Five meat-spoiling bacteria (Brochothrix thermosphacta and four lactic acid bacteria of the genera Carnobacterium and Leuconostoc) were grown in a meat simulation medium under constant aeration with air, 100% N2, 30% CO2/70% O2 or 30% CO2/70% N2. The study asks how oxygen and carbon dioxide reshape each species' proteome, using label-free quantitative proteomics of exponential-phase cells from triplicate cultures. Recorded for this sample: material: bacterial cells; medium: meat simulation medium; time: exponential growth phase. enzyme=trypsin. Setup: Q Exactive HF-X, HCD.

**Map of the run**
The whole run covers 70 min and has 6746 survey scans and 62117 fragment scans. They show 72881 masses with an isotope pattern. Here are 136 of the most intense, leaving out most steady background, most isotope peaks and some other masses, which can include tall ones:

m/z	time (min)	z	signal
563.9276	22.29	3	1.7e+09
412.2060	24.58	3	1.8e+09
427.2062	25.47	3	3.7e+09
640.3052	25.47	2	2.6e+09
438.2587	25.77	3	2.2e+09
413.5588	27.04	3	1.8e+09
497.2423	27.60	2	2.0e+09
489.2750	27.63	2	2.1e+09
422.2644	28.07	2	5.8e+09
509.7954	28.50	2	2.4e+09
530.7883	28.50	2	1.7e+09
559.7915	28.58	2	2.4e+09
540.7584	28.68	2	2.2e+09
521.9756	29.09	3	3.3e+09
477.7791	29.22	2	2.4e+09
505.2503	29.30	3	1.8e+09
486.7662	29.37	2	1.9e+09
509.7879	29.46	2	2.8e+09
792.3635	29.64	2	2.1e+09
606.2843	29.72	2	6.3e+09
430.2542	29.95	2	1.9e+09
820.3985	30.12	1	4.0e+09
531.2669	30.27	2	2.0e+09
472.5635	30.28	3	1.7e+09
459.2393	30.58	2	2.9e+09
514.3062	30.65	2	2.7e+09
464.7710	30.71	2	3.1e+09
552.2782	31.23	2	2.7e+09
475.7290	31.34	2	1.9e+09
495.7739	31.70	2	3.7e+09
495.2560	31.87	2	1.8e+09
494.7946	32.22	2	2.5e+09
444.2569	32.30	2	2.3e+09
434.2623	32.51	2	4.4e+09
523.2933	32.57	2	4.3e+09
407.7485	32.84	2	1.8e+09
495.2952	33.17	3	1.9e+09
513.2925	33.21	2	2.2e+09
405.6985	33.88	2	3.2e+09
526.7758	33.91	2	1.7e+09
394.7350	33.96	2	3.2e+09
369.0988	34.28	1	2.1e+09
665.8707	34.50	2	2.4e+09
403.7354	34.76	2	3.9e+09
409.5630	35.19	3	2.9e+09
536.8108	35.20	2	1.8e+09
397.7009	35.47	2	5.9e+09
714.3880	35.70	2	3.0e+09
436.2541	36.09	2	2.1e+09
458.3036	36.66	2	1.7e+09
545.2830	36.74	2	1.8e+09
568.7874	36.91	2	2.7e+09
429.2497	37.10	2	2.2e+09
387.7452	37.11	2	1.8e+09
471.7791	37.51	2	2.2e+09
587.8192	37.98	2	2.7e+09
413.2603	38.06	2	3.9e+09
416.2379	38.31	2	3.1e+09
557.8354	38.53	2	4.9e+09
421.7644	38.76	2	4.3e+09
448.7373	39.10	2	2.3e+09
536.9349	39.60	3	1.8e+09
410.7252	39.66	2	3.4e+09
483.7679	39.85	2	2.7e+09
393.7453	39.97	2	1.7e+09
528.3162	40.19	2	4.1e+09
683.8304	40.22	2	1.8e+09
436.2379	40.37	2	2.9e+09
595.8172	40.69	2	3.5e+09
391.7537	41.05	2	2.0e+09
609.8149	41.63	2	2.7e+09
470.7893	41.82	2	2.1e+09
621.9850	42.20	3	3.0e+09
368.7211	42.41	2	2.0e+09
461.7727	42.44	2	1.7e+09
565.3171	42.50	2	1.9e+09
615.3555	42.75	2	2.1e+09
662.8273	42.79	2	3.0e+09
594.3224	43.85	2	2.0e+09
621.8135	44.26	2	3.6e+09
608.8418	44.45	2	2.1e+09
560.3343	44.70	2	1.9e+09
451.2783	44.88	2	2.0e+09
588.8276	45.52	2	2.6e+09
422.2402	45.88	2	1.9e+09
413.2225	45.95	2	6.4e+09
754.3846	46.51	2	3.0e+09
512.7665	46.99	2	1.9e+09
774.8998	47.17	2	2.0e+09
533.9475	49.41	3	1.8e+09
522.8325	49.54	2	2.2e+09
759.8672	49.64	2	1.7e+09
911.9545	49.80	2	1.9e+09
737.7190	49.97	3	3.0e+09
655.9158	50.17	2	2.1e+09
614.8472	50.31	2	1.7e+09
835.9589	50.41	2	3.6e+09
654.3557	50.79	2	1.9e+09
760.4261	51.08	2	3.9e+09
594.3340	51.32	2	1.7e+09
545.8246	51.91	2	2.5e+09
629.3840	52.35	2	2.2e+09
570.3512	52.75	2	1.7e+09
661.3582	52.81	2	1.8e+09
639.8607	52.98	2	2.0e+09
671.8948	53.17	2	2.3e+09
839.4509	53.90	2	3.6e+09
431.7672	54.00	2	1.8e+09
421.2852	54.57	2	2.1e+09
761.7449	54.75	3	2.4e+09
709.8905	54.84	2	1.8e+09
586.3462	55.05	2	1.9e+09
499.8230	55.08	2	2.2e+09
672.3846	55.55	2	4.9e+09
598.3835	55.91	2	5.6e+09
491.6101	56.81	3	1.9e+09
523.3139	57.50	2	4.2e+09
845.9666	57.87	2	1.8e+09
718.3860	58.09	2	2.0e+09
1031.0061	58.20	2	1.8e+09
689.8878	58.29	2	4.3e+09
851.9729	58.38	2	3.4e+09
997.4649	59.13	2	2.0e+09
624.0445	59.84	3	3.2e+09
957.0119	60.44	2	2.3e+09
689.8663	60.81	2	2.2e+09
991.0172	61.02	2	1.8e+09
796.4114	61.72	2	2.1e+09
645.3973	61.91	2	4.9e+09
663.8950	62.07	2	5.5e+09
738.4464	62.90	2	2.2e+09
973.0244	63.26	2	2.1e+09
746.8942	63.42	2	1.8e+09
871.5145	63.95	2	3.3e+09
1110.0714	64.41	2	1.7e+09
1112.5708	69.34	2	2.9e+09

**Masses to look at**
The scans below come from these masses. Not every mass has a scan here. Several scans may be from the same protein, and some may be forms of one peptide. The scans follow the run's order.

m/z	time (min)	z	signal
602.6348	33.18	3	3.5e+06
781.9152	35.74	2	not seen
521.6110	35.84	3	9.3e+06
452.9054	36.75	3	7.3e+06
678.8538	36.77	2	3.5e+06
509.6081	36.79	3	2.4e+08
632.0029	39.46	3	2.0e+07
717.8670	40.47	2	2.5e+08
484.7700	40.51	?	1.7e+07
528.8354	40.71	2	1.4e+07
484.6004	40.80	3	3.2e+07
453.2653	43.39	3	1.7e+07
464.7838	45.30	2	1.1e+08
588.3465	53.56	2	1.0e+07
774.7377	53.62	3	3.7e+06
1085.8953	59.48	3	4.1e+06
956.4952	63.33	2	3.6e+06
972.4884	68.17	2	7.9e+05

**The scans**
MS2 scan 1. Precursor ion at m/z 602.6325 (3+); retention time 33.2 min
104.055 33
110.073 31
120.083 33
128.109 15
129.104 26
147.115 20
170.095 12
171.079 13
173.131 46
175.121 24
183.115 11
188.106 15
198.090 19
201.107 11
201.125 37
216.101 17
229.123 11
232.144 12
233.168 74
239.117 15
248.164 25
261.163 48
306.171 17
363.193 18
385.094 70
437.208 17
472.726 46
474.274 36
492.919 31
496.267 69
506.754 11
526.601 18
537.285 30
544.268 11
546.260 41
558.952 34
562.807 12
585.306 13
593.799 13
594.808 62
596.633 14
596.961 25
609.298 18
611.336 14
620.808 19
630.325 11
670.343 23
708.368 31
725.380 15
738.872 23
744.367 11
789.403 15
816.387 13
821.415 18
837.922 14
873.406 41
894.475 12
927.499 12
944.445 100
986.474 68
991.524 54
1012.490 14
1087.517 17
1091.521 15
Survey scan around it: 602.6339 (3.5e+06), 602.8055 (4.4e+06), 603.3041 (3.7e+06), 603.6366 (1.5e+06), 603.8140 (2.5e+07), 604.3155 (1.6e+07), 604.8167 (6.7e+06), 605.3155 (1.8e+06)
Suggested sequence: MPTHVEVSAENHGLER (high)
Source protein: mRNA interferase (CKN69_09020, A0A2R7ZWF8)
Interpreted peaks: 104.055 M immonium; 110.073 H immonium; 175.121 y1; 201.107 a2; 229.123 y4-NH3^2+; 306.171 y5^2+; 363.193 y6^2+; 474.274 y4; 492.919 y13^3+; 506.754 y9^2+; 526.601 y14^3+; 558.952 y15^3+; 596.633 parent-H2O^3+; 596.961 parent-NH3^3+; 611.336 y5; 620.808 y11^2+; 670.343 y12^2+; 725.380 y6; 738.872 y13^2+; 789.403 y14^2+; 816.387 b15^2+; 837.922 y15^2+; 1012.490 y9

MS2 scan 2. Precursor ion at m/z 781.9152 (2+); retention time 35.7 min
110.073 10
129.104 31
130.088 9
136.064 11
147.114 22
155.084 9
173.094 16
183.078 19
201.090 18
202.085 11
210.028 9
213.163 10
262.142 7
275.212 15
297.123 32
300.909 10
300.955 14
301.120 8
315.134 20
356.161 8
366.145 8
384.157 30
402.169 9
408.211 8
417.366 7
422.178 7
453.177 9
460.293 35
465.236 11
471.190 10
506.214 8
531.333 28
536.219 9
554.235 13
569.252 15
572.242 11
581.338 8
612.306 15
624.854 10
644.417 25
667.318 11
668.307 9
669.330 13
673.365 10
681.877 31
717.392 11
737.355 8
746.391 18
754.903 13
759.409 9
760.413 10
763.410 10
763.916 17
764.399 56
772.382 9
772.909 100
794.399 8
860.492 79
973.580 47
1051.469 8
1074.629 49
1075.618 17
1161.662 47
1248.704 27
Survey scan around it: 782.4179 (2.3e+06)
Suggested sequence: EANSSTLSELAGQKK (high)
Source protein: Large ribosomal subunit protein bL9 (rplI, A0A5F0N325)
Interpreted peaks: 129.104 y1-H2O; 130.088 y1-NH3; 147.114 y1; 173.094 a2; 183.078 b2-H2O; 201.090 b2; 202.085 int(NS); 275.212 y2; 297.123 b3-H2O; 315.134 b3; 384.157 b4-H2O; 402.169 b4; 460.293 y4; 471.190 b5-H2O; 531.333 y5; 572.242 b6-H2O; 581.338 y11^2+; 624.854 y12^2+; 644.417 y6; 673.365 y13-NH3^2+; 681.877 y13^2+; 717.392 y14^2+; 772.909 parent-H2O^2+; 860.492 y8; 973.580 y9; 1074.629 y10; 1161.662 y11; 1248.704 y12

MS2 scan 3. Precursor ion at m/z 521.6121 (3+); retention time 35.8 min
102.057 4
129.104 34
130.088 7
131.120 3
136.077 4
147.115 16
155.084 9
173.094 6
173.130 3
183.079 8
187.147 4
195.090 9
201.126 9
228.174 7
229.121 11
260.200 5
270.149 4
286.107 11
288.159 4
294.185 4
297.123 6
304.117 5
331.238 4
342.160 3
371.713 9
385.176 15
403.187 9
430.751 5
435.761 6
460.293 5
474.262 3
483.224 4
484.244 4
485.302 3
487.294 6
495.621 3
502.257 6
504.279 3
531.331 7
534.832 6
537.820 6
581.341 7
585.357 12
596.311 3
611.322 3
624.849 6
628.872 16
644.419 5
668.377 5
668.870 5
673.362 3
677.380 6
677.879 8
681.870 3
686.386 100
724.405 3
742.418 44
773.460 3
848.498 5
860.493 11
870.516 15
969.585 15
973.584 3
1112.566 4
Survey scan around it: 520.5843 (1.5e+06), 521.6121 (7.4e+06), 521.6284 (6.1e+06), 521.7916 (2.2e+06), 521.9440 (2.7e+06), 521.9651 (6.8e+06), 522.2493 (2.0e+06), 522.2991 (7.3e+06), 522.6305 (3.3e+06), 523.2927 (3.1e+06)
Same neutral mass as scan 2, at another charge and at about the same time. Recurring here: scan 2's y1, y4, y5, y6, y8, y9, y12^2+ and y13^2+.
Suggested sequence: EANSSTLSELAGQKK (high)
Source protein: Large ribosomal subunit protein bL9 (rplI, A0A5F0N325)
Interpreted peaks: 102.057 a1; 129.104 y1-H2O; 130.088 y1-NH3; 147.115 y1; 173.094 a2; 183.079 b2-H2O; 297.123 b3-H2O; 430.751 y8^2+; 460.293 y4; 487.294 y9^2+; 531.331 y5; 537.820 y10^2+; 624.849 y12^2+; 644.419 y6; 673.362 y13-NH3^2+; 681.870 y13^2+; 773.460 y7; 860.493 y8; 973.584 y9

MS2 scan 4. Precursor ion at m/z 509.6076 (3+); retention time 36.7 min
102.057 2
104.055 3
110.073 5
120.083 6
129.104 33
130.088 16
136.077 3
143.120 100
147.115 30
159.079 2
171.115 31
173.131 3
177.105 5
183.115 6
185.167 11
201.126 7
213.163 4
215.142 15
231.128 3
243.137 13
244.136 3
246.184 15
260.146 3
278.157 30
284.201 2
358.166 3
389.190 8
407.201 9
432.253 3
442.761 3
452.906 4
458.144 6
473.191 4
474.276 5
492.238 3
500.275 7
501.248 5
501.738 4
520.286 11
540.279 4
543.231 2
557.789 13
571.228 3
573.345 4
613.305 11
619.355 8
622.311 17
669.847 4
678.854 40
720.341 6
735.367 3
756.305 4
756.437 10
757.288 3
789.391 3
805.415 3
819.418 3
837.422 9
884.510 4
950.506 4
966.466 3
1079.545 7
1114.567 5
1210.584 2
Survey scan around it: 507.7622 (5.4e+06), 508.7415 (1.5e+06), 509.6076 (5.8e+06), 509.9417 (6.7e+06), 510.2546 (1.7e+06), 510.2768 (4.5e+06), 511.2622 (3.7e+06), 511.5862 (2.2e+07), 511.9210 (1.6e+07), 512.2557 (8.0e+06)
Suggested sequence: GLLEDDKHVIEMK (low) or AVLEDDKHVIEMK (low)
Interpreted peaks under the best match: 102.057 E immonium; 104.055 M immonium; 110.073 H immonium; 129.104 y1-H2O; 130.088 y1-NH3; 143.120 a2; 147.115 y1; 171.115 b2; 185.167 int(VI-CO); 213.163 int(VI); 215.142 int(LE-CO); 243.137 int(LE); 260.146 y2-H2O; 278.157 y2; 284.201 b3; 358.166 int(LED); 389.190 y3-H2O; 407.201 y3; 442.761 y7^2+; 452.906 y11^3+; 473.191 int(LEDD); 500.275 y8^2+; 520.286 y4; 557.789 y9^2+; 613.305 y10-H2O^2+; 619.355 y5; 622.311 y10^2+; 669.847 y11-H2O^2+; 678.854 y11^2+; 884.510 y7; 1114.567 y9

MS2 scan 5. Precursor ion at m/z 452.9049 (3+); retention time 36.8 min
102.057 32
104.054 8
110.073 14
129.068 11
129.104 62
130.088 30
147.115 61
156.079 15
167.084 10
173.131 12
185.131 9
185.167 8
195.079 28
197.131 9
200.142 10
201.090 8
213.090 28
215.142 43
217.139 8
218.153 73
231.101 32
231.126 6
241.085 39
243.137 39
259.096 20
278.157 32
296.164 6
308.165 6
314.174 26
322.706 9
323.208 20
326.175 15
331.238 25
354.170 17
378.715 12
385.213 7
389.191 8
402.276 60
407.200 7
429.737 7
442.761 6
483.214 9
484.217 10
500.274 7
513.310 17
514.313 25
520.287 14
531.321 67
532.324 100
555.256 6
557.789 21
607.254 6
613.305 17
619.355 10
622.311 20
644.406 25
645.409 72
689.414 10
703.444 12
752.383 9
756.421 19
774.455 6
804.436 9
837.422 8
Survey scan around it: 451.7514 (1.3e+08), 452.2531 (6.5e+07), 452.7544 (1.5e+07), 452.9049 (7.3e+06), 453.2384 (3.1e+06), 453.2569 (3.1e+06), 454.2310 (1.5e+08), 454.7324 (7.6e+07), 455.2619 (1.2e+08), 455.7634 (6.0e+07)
Suggested sequence: LEDDKHVIEMK (high)
Source protein: Large ribosomal subunit protein bL9 (rplI, A0A5F0N325)
Interpreted peaks: 102.057 E immonium; 104.054 M immonium; 110.073 H immonium; 129.104 y1-H2O; 130.088 y1-NH3; 147.115 y1; 215.142 a2; 243.137 b2; 278.157 y2; 378.715 y6^2+; 389.191 y3-H2O; 407.200 y3; 442.761 y7^2+; 500.274 y8^2+; 520.287 y4; 557.789 y9^2+; 613.305 y10-H2O^2+; 619.355 y5; 622.311 y10^2+; 756.421 y6; 837.422 b7

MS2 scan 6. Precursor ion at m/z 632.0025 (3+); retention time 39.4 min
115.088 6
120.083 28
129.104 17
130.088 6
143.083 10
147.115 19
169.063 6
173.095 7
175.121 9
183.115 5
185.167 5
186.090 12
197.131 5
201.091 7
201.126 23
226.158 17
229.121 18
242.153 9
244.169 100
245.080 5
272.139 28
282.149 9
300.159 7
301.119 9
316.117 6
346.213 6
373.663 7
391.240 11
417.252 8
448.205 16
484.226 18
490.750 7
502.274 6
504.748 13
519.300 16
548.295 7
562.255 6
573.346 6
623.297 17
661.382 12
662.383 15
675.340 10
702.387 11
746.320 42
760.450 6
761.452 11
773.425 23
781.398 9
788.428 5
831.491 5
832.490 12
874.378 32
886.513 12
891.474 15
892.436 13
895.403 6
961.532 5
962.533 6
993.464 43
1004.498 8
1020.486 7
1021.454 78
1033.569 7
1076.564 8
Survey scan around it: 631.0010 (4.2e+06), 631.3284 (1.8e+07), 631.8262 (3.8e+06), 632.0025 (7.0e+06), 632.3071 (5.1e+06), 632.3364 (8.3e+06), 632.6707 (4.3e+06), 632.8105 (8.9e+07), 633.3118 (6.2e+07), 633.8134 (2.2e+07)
Suggested sequence: AEDKHNAEILAEANQLK (fairly high)
Source protein: Large ribosomal subunit protein bL9 (rplI, A0A5F0N325)
Interpreted peaks: 129.104 y1-H2O; 130.088 y1-NH3; 147.115 y1; 173.095 a2; 201.091 b2; 316.117 b3; 448.205 b8^2+; 504.748 b9^2+; 573.346 y5; 702.387 y6; 773.425 y7; 886.513 y8; 895.403 b8
Looks chimeric with: ANDEAVLMAAQK, charge 2, m/z 630.83; its peaks: 186.090 b2; 301.119 b3; 346.213 y3; 417.252 y4; 548.295 y5; 661.382 y6; 760.450 y7; 831.491 y8

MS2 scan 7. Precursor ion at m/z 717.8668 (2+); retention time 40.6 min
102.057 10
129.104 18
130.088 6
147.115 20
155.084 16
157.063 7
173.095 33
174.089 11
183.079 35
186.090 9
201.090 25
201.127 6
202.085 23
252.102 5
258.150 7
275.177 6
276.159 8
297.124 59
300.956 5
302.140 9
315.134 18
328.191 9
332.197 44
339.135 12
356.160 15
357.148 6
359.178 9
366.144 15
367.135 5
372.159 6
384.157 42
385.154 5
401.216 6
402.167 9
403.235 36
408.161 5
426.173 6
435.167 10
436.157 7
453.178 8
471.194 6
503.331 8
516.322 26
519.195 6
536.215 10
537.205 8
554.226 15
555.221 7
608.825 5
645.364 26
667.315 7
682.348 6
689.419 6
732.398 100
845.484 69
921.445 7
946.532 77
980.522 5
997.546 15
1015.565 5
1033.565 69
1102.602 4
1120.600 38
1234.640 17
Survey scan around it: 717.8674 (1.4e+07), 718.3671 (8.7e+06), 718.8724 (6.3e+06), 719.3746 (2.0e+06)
Compared with scan 3, this peptide measures about 128.10 Da lighter. The peaks in common include scan 3's y1. Moved by the same mass: scan 3's y4 to 332.197 (y3 here), y5 to 403.235 (y4 here), y6 to 516.322 (y5 here), y7 to 645.364 (y6 here), y8 to 732.398 (y7 here).
Suggested sequence: EANSSTLSELAGQK (high)
Source protein: Large ribosomal subunit protein bL9 (rplI, A0A5F0N325)
Interpreted peaks: 102.057 a1; 129.104 y1-H2O; 130.088 y1-NH3; 147.115 y1; 173.095 a2; 174.089 int(NS-CO); 183.079 b2-H2O; 186.090 int(AN); 201.090 b2; 201.127 int(LS); 202.085 int(NS); 258.150 y2-NH3; 275.177 y2; 297.124 b3-H2O; 315.134 b3; 332.197 y3; 384.157 b4-H2O; 402.167 b4; 403.235 y4; 471.194 b5-H2O; 516.322 y5; 608.825 y12-H2O^2+; 645.364 y6; 732.398 y7; 845.484 y8; 946.532 y9; 1033.565 y10; 1120.600 y11; 1234.640 y12

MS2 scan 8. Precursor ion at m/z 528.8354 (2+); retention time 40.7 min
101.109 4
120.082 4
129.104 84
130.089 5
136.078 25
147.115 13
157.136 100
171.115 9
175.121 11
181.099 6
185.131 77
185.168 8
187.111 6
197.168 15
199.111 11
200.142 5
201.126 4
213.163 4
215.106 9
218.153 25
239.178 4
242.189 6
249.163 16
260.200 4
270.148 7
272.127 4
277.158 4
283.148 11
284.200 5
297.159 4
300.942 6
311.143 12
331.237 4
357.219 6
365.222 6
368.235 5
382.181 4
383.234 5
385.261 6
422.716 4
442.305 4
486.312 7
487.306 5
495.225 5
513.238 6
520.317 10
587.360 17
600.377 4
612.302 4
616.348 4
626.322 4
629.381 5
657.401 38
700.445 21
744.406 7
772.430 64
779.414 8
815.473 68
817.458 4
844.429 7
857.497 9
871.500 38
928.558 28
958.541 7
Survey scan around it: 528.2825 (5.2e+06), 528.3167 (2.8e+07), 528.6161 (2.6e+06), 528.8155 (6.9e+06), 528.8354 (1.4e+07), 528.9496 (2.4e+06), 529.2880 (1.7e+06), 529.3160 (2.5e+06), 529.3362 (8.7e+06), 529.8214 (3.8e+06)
Suggested sequence: KIDLTTPIR (fairly high)
Source protein: Large ribosomal subunit protein bL9 (rplI, A0A5F0N325)
Interpreted peaks: 101.109 a1; 175.121 y1; 242.189 b2; 357.219 b3; 368.235 y3-NH3; 385.261 y3; 486.312 y4; 520.317 parent-NH3^2+; 587.360 y5; 700.445 y6; 815.473 y7; 928.558 y8

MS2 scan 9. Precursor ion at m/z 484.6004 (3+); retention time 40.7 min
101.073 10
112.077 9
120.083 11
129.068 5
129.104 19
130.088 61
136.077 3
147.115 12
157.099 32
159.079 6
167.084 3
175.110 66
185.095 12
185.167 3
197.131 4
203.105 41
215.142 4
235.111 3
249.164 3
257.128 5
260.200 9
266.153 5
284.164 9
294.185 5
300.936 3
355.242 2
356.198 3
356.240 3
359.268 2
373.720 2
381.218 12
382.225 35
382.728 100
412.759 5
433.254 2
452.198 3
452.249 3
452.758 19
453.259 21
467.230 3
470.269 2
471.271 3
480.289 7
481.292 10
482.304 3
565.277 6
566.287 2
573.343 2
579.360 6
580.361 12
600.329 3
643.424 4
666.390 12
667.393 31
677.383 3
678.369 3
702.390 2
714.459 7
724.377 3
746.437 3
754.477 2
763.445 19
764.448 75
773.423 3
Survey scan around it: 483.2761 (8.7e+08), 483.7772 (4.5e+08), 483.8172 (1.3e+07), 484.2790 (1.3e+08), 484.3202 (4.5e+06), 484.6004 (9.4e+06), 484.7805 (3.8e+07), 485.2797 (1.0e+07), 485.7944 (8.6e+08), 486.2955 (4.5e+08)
Suggested sequence: HNAEILAEANQLK via the M+1 peak (medium)
Source protein: Large ribosomal subunit protein bL9 (rplI, A0A5F0N325), if the peptide is right
Interpreted peaks: 101.073 Q immonium; 129.104 y1-H2O; 130.088 y1-NH3; 147.115 y1; 260.200 y2; 452.198 b4; 565.277 b5; 573.343 y5; 678.369 b6; 702.390 y6; 773.423 y7

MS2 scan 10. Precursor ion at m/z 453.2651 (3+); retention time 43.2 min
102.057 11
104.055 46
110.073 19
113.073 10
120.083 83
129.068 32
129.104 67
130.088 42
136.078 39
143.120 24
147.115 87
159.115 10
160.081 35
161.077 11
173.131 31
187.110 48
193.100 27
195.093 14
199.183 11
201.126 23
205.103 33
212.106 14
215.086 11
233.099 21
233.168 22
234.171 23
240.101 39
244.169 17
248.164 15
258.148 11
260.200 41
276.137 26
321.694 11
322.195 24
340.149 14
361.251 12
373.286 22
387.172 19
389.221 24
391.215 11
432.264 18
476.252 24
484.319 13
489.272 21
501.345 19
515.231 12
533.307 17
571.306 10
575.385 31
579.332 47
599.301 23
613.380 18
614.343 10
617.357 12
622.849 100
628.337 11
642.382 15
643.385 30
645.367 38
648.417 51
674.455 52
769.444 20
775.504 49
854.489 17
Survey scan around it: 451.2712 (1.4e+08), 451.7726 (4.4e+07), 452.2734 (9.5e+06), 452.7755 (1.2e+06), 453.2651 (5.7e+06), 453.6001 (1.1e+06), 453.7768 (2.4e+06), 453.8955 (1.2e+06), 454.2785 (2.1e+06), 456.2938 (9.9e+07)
Suggested sequence: LSFRPPALSGGQK (high)
Source protein: Macrolide ABC transporter ATP-binding protein (CKN69_01250, A0A5F0MHU3)
Interpreted peaks: 120.083 F immonium; 129.104 y1-H2O; 130.088 y1-NH3; 147.115 y1; 173.131 a2; 201.126 b2; 258.148 y2-NH3; 389.221 y4; 391.215 int(SFR); 476.252 y5; 533.307 b11-H2O^2+; 579.332 y11^2+; 622.849 y12^2+; 769.444 b7; 854.489 y9

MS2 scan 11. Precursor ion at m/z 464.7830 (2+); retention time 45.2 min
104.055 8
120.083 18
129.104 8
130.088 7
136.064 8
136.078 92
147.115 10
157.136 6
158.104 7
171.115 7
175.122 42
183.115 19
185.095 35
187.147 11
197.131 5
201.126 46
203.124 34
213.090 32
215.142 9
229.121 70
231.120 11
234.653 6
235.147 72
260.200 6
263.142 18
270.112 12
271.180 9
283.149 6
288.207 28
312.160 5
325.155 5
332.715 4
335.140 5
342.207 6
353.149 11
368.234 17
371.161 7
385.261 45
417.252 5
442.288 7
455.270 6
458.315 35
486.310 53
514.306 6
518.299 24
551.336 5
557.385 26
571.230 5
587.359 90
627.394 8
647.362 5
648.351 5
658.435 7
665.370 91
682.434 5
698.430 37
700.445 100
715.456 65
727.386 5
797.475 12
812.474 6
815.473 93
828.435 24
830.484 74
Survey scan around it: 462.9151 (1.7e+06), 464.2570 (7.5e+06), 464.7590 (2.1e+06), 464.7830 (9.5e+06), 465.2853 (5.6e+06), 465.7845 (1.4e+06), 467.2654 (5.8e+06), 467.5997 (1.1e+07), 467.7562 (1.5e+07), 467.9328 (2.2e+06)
Against scan 8, this peptide measures about 128.10 Da lighter. Recurring here: that scan's y1, y3, y4, y5, y6 and y7. Moved by the same mass: that scan's b3 to 229.121 (b2 here).
Suggested sequence: IDLTTPIR (high)
Source protein: Large ribosomal subunit protein bL9 (rplI, A0A5F0N325)
Interpreted peaks: 175.122 y1; 201.126 a2; 229.121 b2; 234.653 y4-H2O^2+; 235.147 y4-NH3^2+; 271.180 y2-NH3; 288.207 y2; 342.207 b3; 368.234 y3-NH3; 385.261 y3; 486.310 y4; 587.359 y5; 682.434 y6-H2O; 700.445 y6; 815.473 y7

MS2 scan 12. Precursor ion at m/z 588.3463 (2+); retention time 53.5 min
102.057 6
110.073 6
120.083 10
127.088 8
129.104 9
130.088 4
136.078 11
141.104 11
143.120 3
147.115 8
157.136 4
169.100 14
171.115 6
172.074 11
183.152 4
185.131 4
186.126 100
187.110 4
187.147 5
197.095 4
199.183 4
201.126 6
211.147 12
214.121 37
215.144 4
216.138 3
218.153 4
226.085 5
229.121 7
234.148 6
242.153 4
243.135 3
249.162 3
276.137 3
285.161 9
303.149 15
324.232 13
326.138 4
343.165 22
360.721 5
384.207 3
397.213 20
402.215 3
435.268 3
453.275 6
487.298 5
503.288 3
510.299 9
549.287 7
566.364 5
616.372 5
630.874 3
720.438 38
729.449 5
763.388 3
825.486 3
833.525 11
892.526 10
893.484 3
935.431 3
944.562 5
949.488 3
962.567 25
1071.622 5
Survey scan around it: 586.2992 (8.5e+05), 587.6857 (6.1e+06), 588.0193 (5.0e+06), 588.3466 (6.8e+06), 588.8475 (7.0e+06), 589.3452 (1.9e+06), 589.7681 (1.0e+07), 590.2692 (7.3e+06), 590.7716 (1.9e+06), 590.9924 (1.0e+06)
Suggested sequence: NVELPLIYSK (high)
Source protein: Macrolide ABC transporter ATP-binding protein (CKN69_01250, A0A5F0MHU3)
Interpreted peaks: 102.057 E immonium; 129.104 y1-H2O; 130.088 y1-NH3; 136.078 Y immonium; 147.115 y1; 183.152 int(LP-CO); 186.126 a2; 197.095 b2-NH3; 201.126 int(VE-CO); 211.147 int(LP); 214.121 b2; 216.138 y2-H2O; 229.121 int(VE); 234.148 y2; 243.135 int(EL); 324.232 int(LPL); 326.138 b3-NH3; 343.165 b3; 360.721 y6^2+; 397.213 y3; 453.275 int(ELPL); 487.298 int(PLIY); 510.299 y4; 720.438 y6; 833.525 y7; 944.562 y8-H2O; 962.567 y8
Looks chimeric with: NGIYIIDLQK, charge 2, m/z 588.84; its peaks: 172.074 b2; 285.161 b3; 503.288 y4; 616.372 y5; 892.526 y7

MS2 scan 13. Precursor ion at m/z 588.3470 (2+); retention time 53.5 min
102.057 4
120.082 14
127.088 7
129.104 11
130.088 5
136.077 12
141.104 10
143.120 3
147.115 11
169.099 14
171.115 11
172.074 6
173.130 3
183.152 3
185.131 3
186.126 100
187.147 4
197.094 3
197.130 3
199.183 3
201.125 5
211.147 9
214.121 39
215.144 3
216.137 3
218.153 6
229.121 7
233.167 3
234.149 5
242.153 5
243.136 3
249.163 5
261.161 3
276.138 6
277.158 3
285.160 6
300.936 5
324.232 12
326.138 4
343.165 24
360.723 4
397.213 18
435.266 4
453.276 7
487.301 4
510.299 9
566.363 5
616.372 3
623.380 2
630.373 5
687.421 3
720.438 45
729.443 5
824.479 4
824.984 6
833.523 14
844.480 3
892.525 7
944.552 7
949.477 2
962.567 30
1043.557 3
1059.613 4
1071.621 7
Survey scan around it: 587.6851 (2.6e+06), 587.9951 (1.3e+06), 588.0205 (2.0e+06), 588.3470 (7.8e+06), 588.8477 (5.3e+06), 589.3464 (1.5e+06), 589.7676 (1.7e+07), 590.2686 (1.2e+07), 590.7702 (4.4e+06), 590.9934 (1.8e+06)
Same precursor as scan 12 and at about the same time. Recurring here: scan 12's y1, y2, y3, y4, y6, y6^2+, y7 and y8.
Suggested sequence: NVELPLIYSK (high)
Source protein: Macrolide ABC transporter ATP-binding protein (CKN69_01250, A0A5F0MHU3)
Interpreted peaks: 102.057 E immonium; 129.104 y1-H2O; 130.088 y1-NH3; 136.077 Y immonium; 147.115 y1; 183.152 int(LP-CO); 186.126 a2; 197.094 b2-NH3; 201.125 int(VE-CO); 211.147 int(LP); 214.121 b2; 215.144 int(EL-CO); 216.137 y2-H2O; 229.121 int(VE); 234.149 y2; 243.136 int(EL); 249.163 int(IY-CO); 277.158 int(IY); 324.232 int(LPL); 326.138 b3-NH3; 343.165 b3; 360.723 y6^2+; 397.213 y3; 453.276 int(ELPL); 487.301 int(PLIY); 510.299 y4; 623.380 y5; 720.438 y6; 833.523 y7; 944.552 y8-H2O; 962.567 y8

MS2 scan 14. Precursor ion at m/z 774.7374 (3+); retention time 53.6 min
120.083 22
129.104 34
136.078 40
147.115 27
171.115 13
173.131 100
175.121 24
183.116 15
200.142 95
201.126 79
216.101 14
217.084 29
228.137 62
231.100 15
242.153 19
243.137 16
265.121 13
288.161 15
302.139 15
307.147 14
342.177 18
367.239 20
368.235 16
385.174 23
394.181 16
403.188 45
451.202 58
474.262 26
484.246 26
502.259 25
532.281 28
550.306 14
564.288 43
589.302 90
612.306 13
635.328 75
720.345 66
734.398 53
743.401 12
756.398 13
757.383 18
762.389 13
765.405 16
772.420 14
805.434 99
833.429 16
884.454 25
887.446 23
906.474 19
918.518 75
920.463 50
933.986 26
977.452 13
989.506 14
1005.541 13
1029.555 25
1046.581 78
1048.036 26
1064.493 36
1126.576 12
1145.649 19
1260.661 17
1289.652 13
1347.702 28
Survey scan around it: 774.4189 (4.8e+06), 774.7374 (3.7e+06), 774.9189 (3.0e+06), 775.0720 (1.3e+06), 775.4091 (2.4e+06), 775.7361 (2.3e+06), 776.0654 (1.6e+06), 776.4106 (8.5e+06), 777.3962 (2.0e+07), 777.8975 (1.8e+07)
Suggested sequence: NINLEIEKGDYISIMGPSGSGK (fairly high)
Source protein: Macrolide ABC transporter ATP-binding protein (CKN69_01250, A0A5F0MHU3)
Interpreted peaks: 129.104 y1-H2O; 136.078 Y immonium; 147.115 y1; 200.142 a2; 228.137 b2; 342.177 b3; 532.281 y6; 589.302 y7; 720.345 y8; 833.429 y9; 887.446 b16-NH3^2+; 920.463 y10; 1048.036 y20^2+; 1289.652 b11

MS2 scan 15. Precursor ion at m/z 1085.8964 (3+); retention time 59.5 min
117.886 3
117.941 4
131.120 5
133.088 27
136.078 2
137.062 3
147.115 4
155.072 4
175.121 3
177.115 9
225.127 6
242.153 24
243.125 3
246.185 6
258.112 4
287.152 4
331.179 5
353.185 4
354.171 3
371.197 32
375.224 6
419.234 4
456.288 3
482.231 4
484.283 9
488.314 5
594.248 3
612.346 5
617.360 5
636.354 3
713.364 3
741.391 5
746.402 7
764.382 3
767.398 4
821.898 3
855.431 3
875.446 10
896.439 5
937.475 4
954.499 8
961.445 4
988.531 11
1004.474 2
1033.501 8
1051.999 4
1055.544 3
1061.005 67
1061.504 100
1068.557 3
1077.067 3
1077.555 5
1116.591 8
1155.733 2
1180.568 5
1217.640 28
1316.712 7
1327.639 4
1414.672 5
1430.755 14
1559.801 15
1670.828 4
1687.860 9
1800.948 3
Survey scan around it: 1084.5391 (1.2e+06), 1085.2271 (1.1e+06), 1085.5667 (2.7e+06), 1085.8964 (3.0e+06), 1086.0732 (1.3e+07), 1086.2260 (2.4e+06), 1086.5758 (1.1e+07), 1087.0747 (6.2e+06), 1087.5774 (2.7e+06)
Suggested sequence: no confident match

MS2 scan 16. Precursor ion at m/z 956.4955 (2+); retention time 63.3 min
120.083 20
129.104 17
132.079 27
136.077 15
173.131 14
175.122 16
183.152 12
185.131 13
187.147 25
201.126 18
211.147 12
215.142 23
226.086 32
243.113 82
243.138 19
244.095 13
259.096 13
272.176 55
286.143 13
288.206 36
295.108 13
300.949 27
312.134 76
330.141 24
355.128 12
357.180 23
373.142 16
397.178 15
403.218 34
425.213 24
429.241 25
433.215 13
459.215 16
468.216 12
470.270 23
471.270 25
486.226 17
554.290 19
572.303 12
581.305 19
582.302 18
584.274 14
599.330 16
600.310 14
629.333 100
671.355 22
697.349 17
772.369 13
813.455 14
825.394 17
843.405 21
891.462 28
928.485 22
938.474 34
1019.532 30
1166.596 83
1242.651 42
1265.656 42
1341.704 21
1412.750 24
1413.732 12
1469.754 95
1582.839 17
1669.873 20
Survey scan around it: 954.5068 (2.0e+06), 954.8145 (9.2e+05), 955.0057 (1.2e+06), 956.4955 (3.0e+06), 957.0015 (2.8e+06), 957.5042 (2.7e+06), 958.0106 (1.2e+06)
Suggested sequence: NQSIGFVFQNFNLMPR (high)
Source protein: Macrolide ABC transporter ATP-binding protein (CKN69_01250, A0A5F0MHU3)
Interpreted peaks: 120.083 F immonium; 175.122 y1; 226.086 b2-NH3; 243.113 b2; 272.176 y2; 312.134 b3-H2O; 330.141 b3; 403.218 y3; 891.462 y7; 1019.532 y8; 1166.596 y9; 1265.656 y10; 1469.754 y12; 1582.839 y13; 1669.873 y14

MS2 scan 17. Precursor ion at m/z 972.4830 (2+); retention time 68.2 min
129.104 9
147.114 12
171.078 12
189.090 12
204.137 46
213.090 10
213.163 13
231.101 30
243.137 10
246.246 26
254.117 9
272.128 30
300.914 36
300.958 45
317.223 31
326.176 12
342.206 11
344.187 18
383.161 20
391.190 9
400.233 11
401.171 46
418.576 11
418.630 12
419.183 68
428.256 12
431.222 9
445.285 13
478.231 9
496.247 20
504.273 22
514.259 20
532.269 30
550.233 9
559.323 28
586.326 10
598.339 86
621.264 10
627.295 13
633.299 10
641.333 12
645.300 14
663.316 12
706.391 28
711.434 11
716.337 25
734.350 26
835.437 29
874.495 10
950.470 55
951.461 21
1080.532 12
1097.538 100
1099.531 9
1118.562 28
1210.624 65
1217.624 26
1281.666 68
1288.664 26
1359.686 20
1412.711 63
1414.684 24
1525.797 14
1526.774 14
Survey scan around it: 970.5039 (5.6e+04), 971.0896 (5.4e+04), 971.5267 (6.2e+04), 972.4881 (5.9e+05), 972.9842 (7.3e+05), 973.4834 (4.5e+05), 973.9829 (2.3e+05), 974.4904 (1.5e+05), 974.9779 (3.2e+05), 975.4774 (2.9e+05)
Suggested sequence: TSTEIMALFDEFNQLGK (fairly high)
Source protein: Macrolide ABC transporter ATP-binding protein (CKN69_01250, A0A5F0MHU3)
Interpreted peaks: 129.104 y1-H2O; 147.114 y1; 171.078 b2-H2O; 189.090 b2; 204.137 y2; 213.090 int(TE-H2O); 231.101 int(TE); 243.137 int(EI); 272.128 b3-H2O; 317.223 y3; 326.176 int(TEI-H2O); 344.187 int(TEI); 391.190 a4; 401.171 b4-H2O; 419.183 b4; 428.256 y4-NH3; 431.222 int(STEI); 445.285 y4; 504.273 a5; 514.259 b5-H2O; 532.269 b5; 559.323 y5; 641.333 y11^2+; 645.300 b6-H2O; 663.316 b6; 706.391 y6; 716.337 b7-H2O; 734.350 b7; 835.437 y7; 950.470 y8; 1097.538 y9; 1210.624 y10; 1281.666 y11; 1412.711 y12; 1525.797 y13

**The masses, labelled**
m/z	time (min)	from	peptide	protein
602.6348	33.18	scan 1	MPTHVEVSAENHGLER	mRNA interferase (A0A2R7ZWF8)
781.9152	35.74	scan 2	EANSSTLSELAGQKK	rplI
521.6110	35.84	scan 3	EANSSTLSELAGQKK	rplI
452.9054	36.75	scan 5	LEDDKHVIEMK	rplI
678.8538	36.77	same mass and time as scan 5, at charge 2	LEDDKHVIEMK	rplI
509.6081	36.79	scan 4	GLLEDDKHVIEMK (only a guess)	-
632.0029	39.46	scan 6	AEDKHNAEILAEANQLK	rplI
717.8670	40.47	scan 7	EANSSTLSELAGQK	rplI
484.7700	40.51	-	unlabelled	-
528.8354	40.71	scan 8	KIDLTTPIR	rplI
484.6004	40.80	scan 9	HNAEILAEANQLK via the M+1 peak (uncertain)	rplI, if the peptide is right
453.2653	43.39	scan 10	LSFRPPALSGGQK	Macrolide ABC transporter ATP-binding protein (A0A5F0MHU3)
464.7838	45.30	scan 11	IDLTTPIR	rplI
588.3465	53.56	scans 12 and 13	NVELPLIYSK	Macrolide ABC transporter ATP-binding protein (A0A5F0MHU3)
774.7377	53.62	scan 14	NINLEIEKGDYISIMGPSGSGK	Macrolide ABC transporter ATP-binding protein (A0A5F0MHU3)
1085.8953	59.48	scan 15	unlabelled	-
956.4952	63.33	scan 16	NQSIGFVFQNFNLMPR	Macrolide ABC transporter ATP-binding protein (A0A5F0MHU3)
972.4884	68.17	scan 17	TSTEIMALFDEFNQLGK	Macrolide ABC transporter ATP-binding protein (A0A5F0MHU3)

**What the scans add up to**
- Scans 2, 3, 5, 6, 7, 8 and 11: 6 peptides of Large ribosomal subunit protein bL9 (rplI, A0A5F0N325). These scans cover residues 38-69, 72-82 and 116-124 of its 151 residues. Scan 9 may belong here too.
- Scans 10, 12, 13, 14, 16 and 17: 5 peptides of Macrolide ABC transporter ATP-binding protein (CKN69_01250, A0A5F0MHU3). These scans cover residues 23-44, 82-97, 103-112, 135-147 and 176-192 of its 229 residues.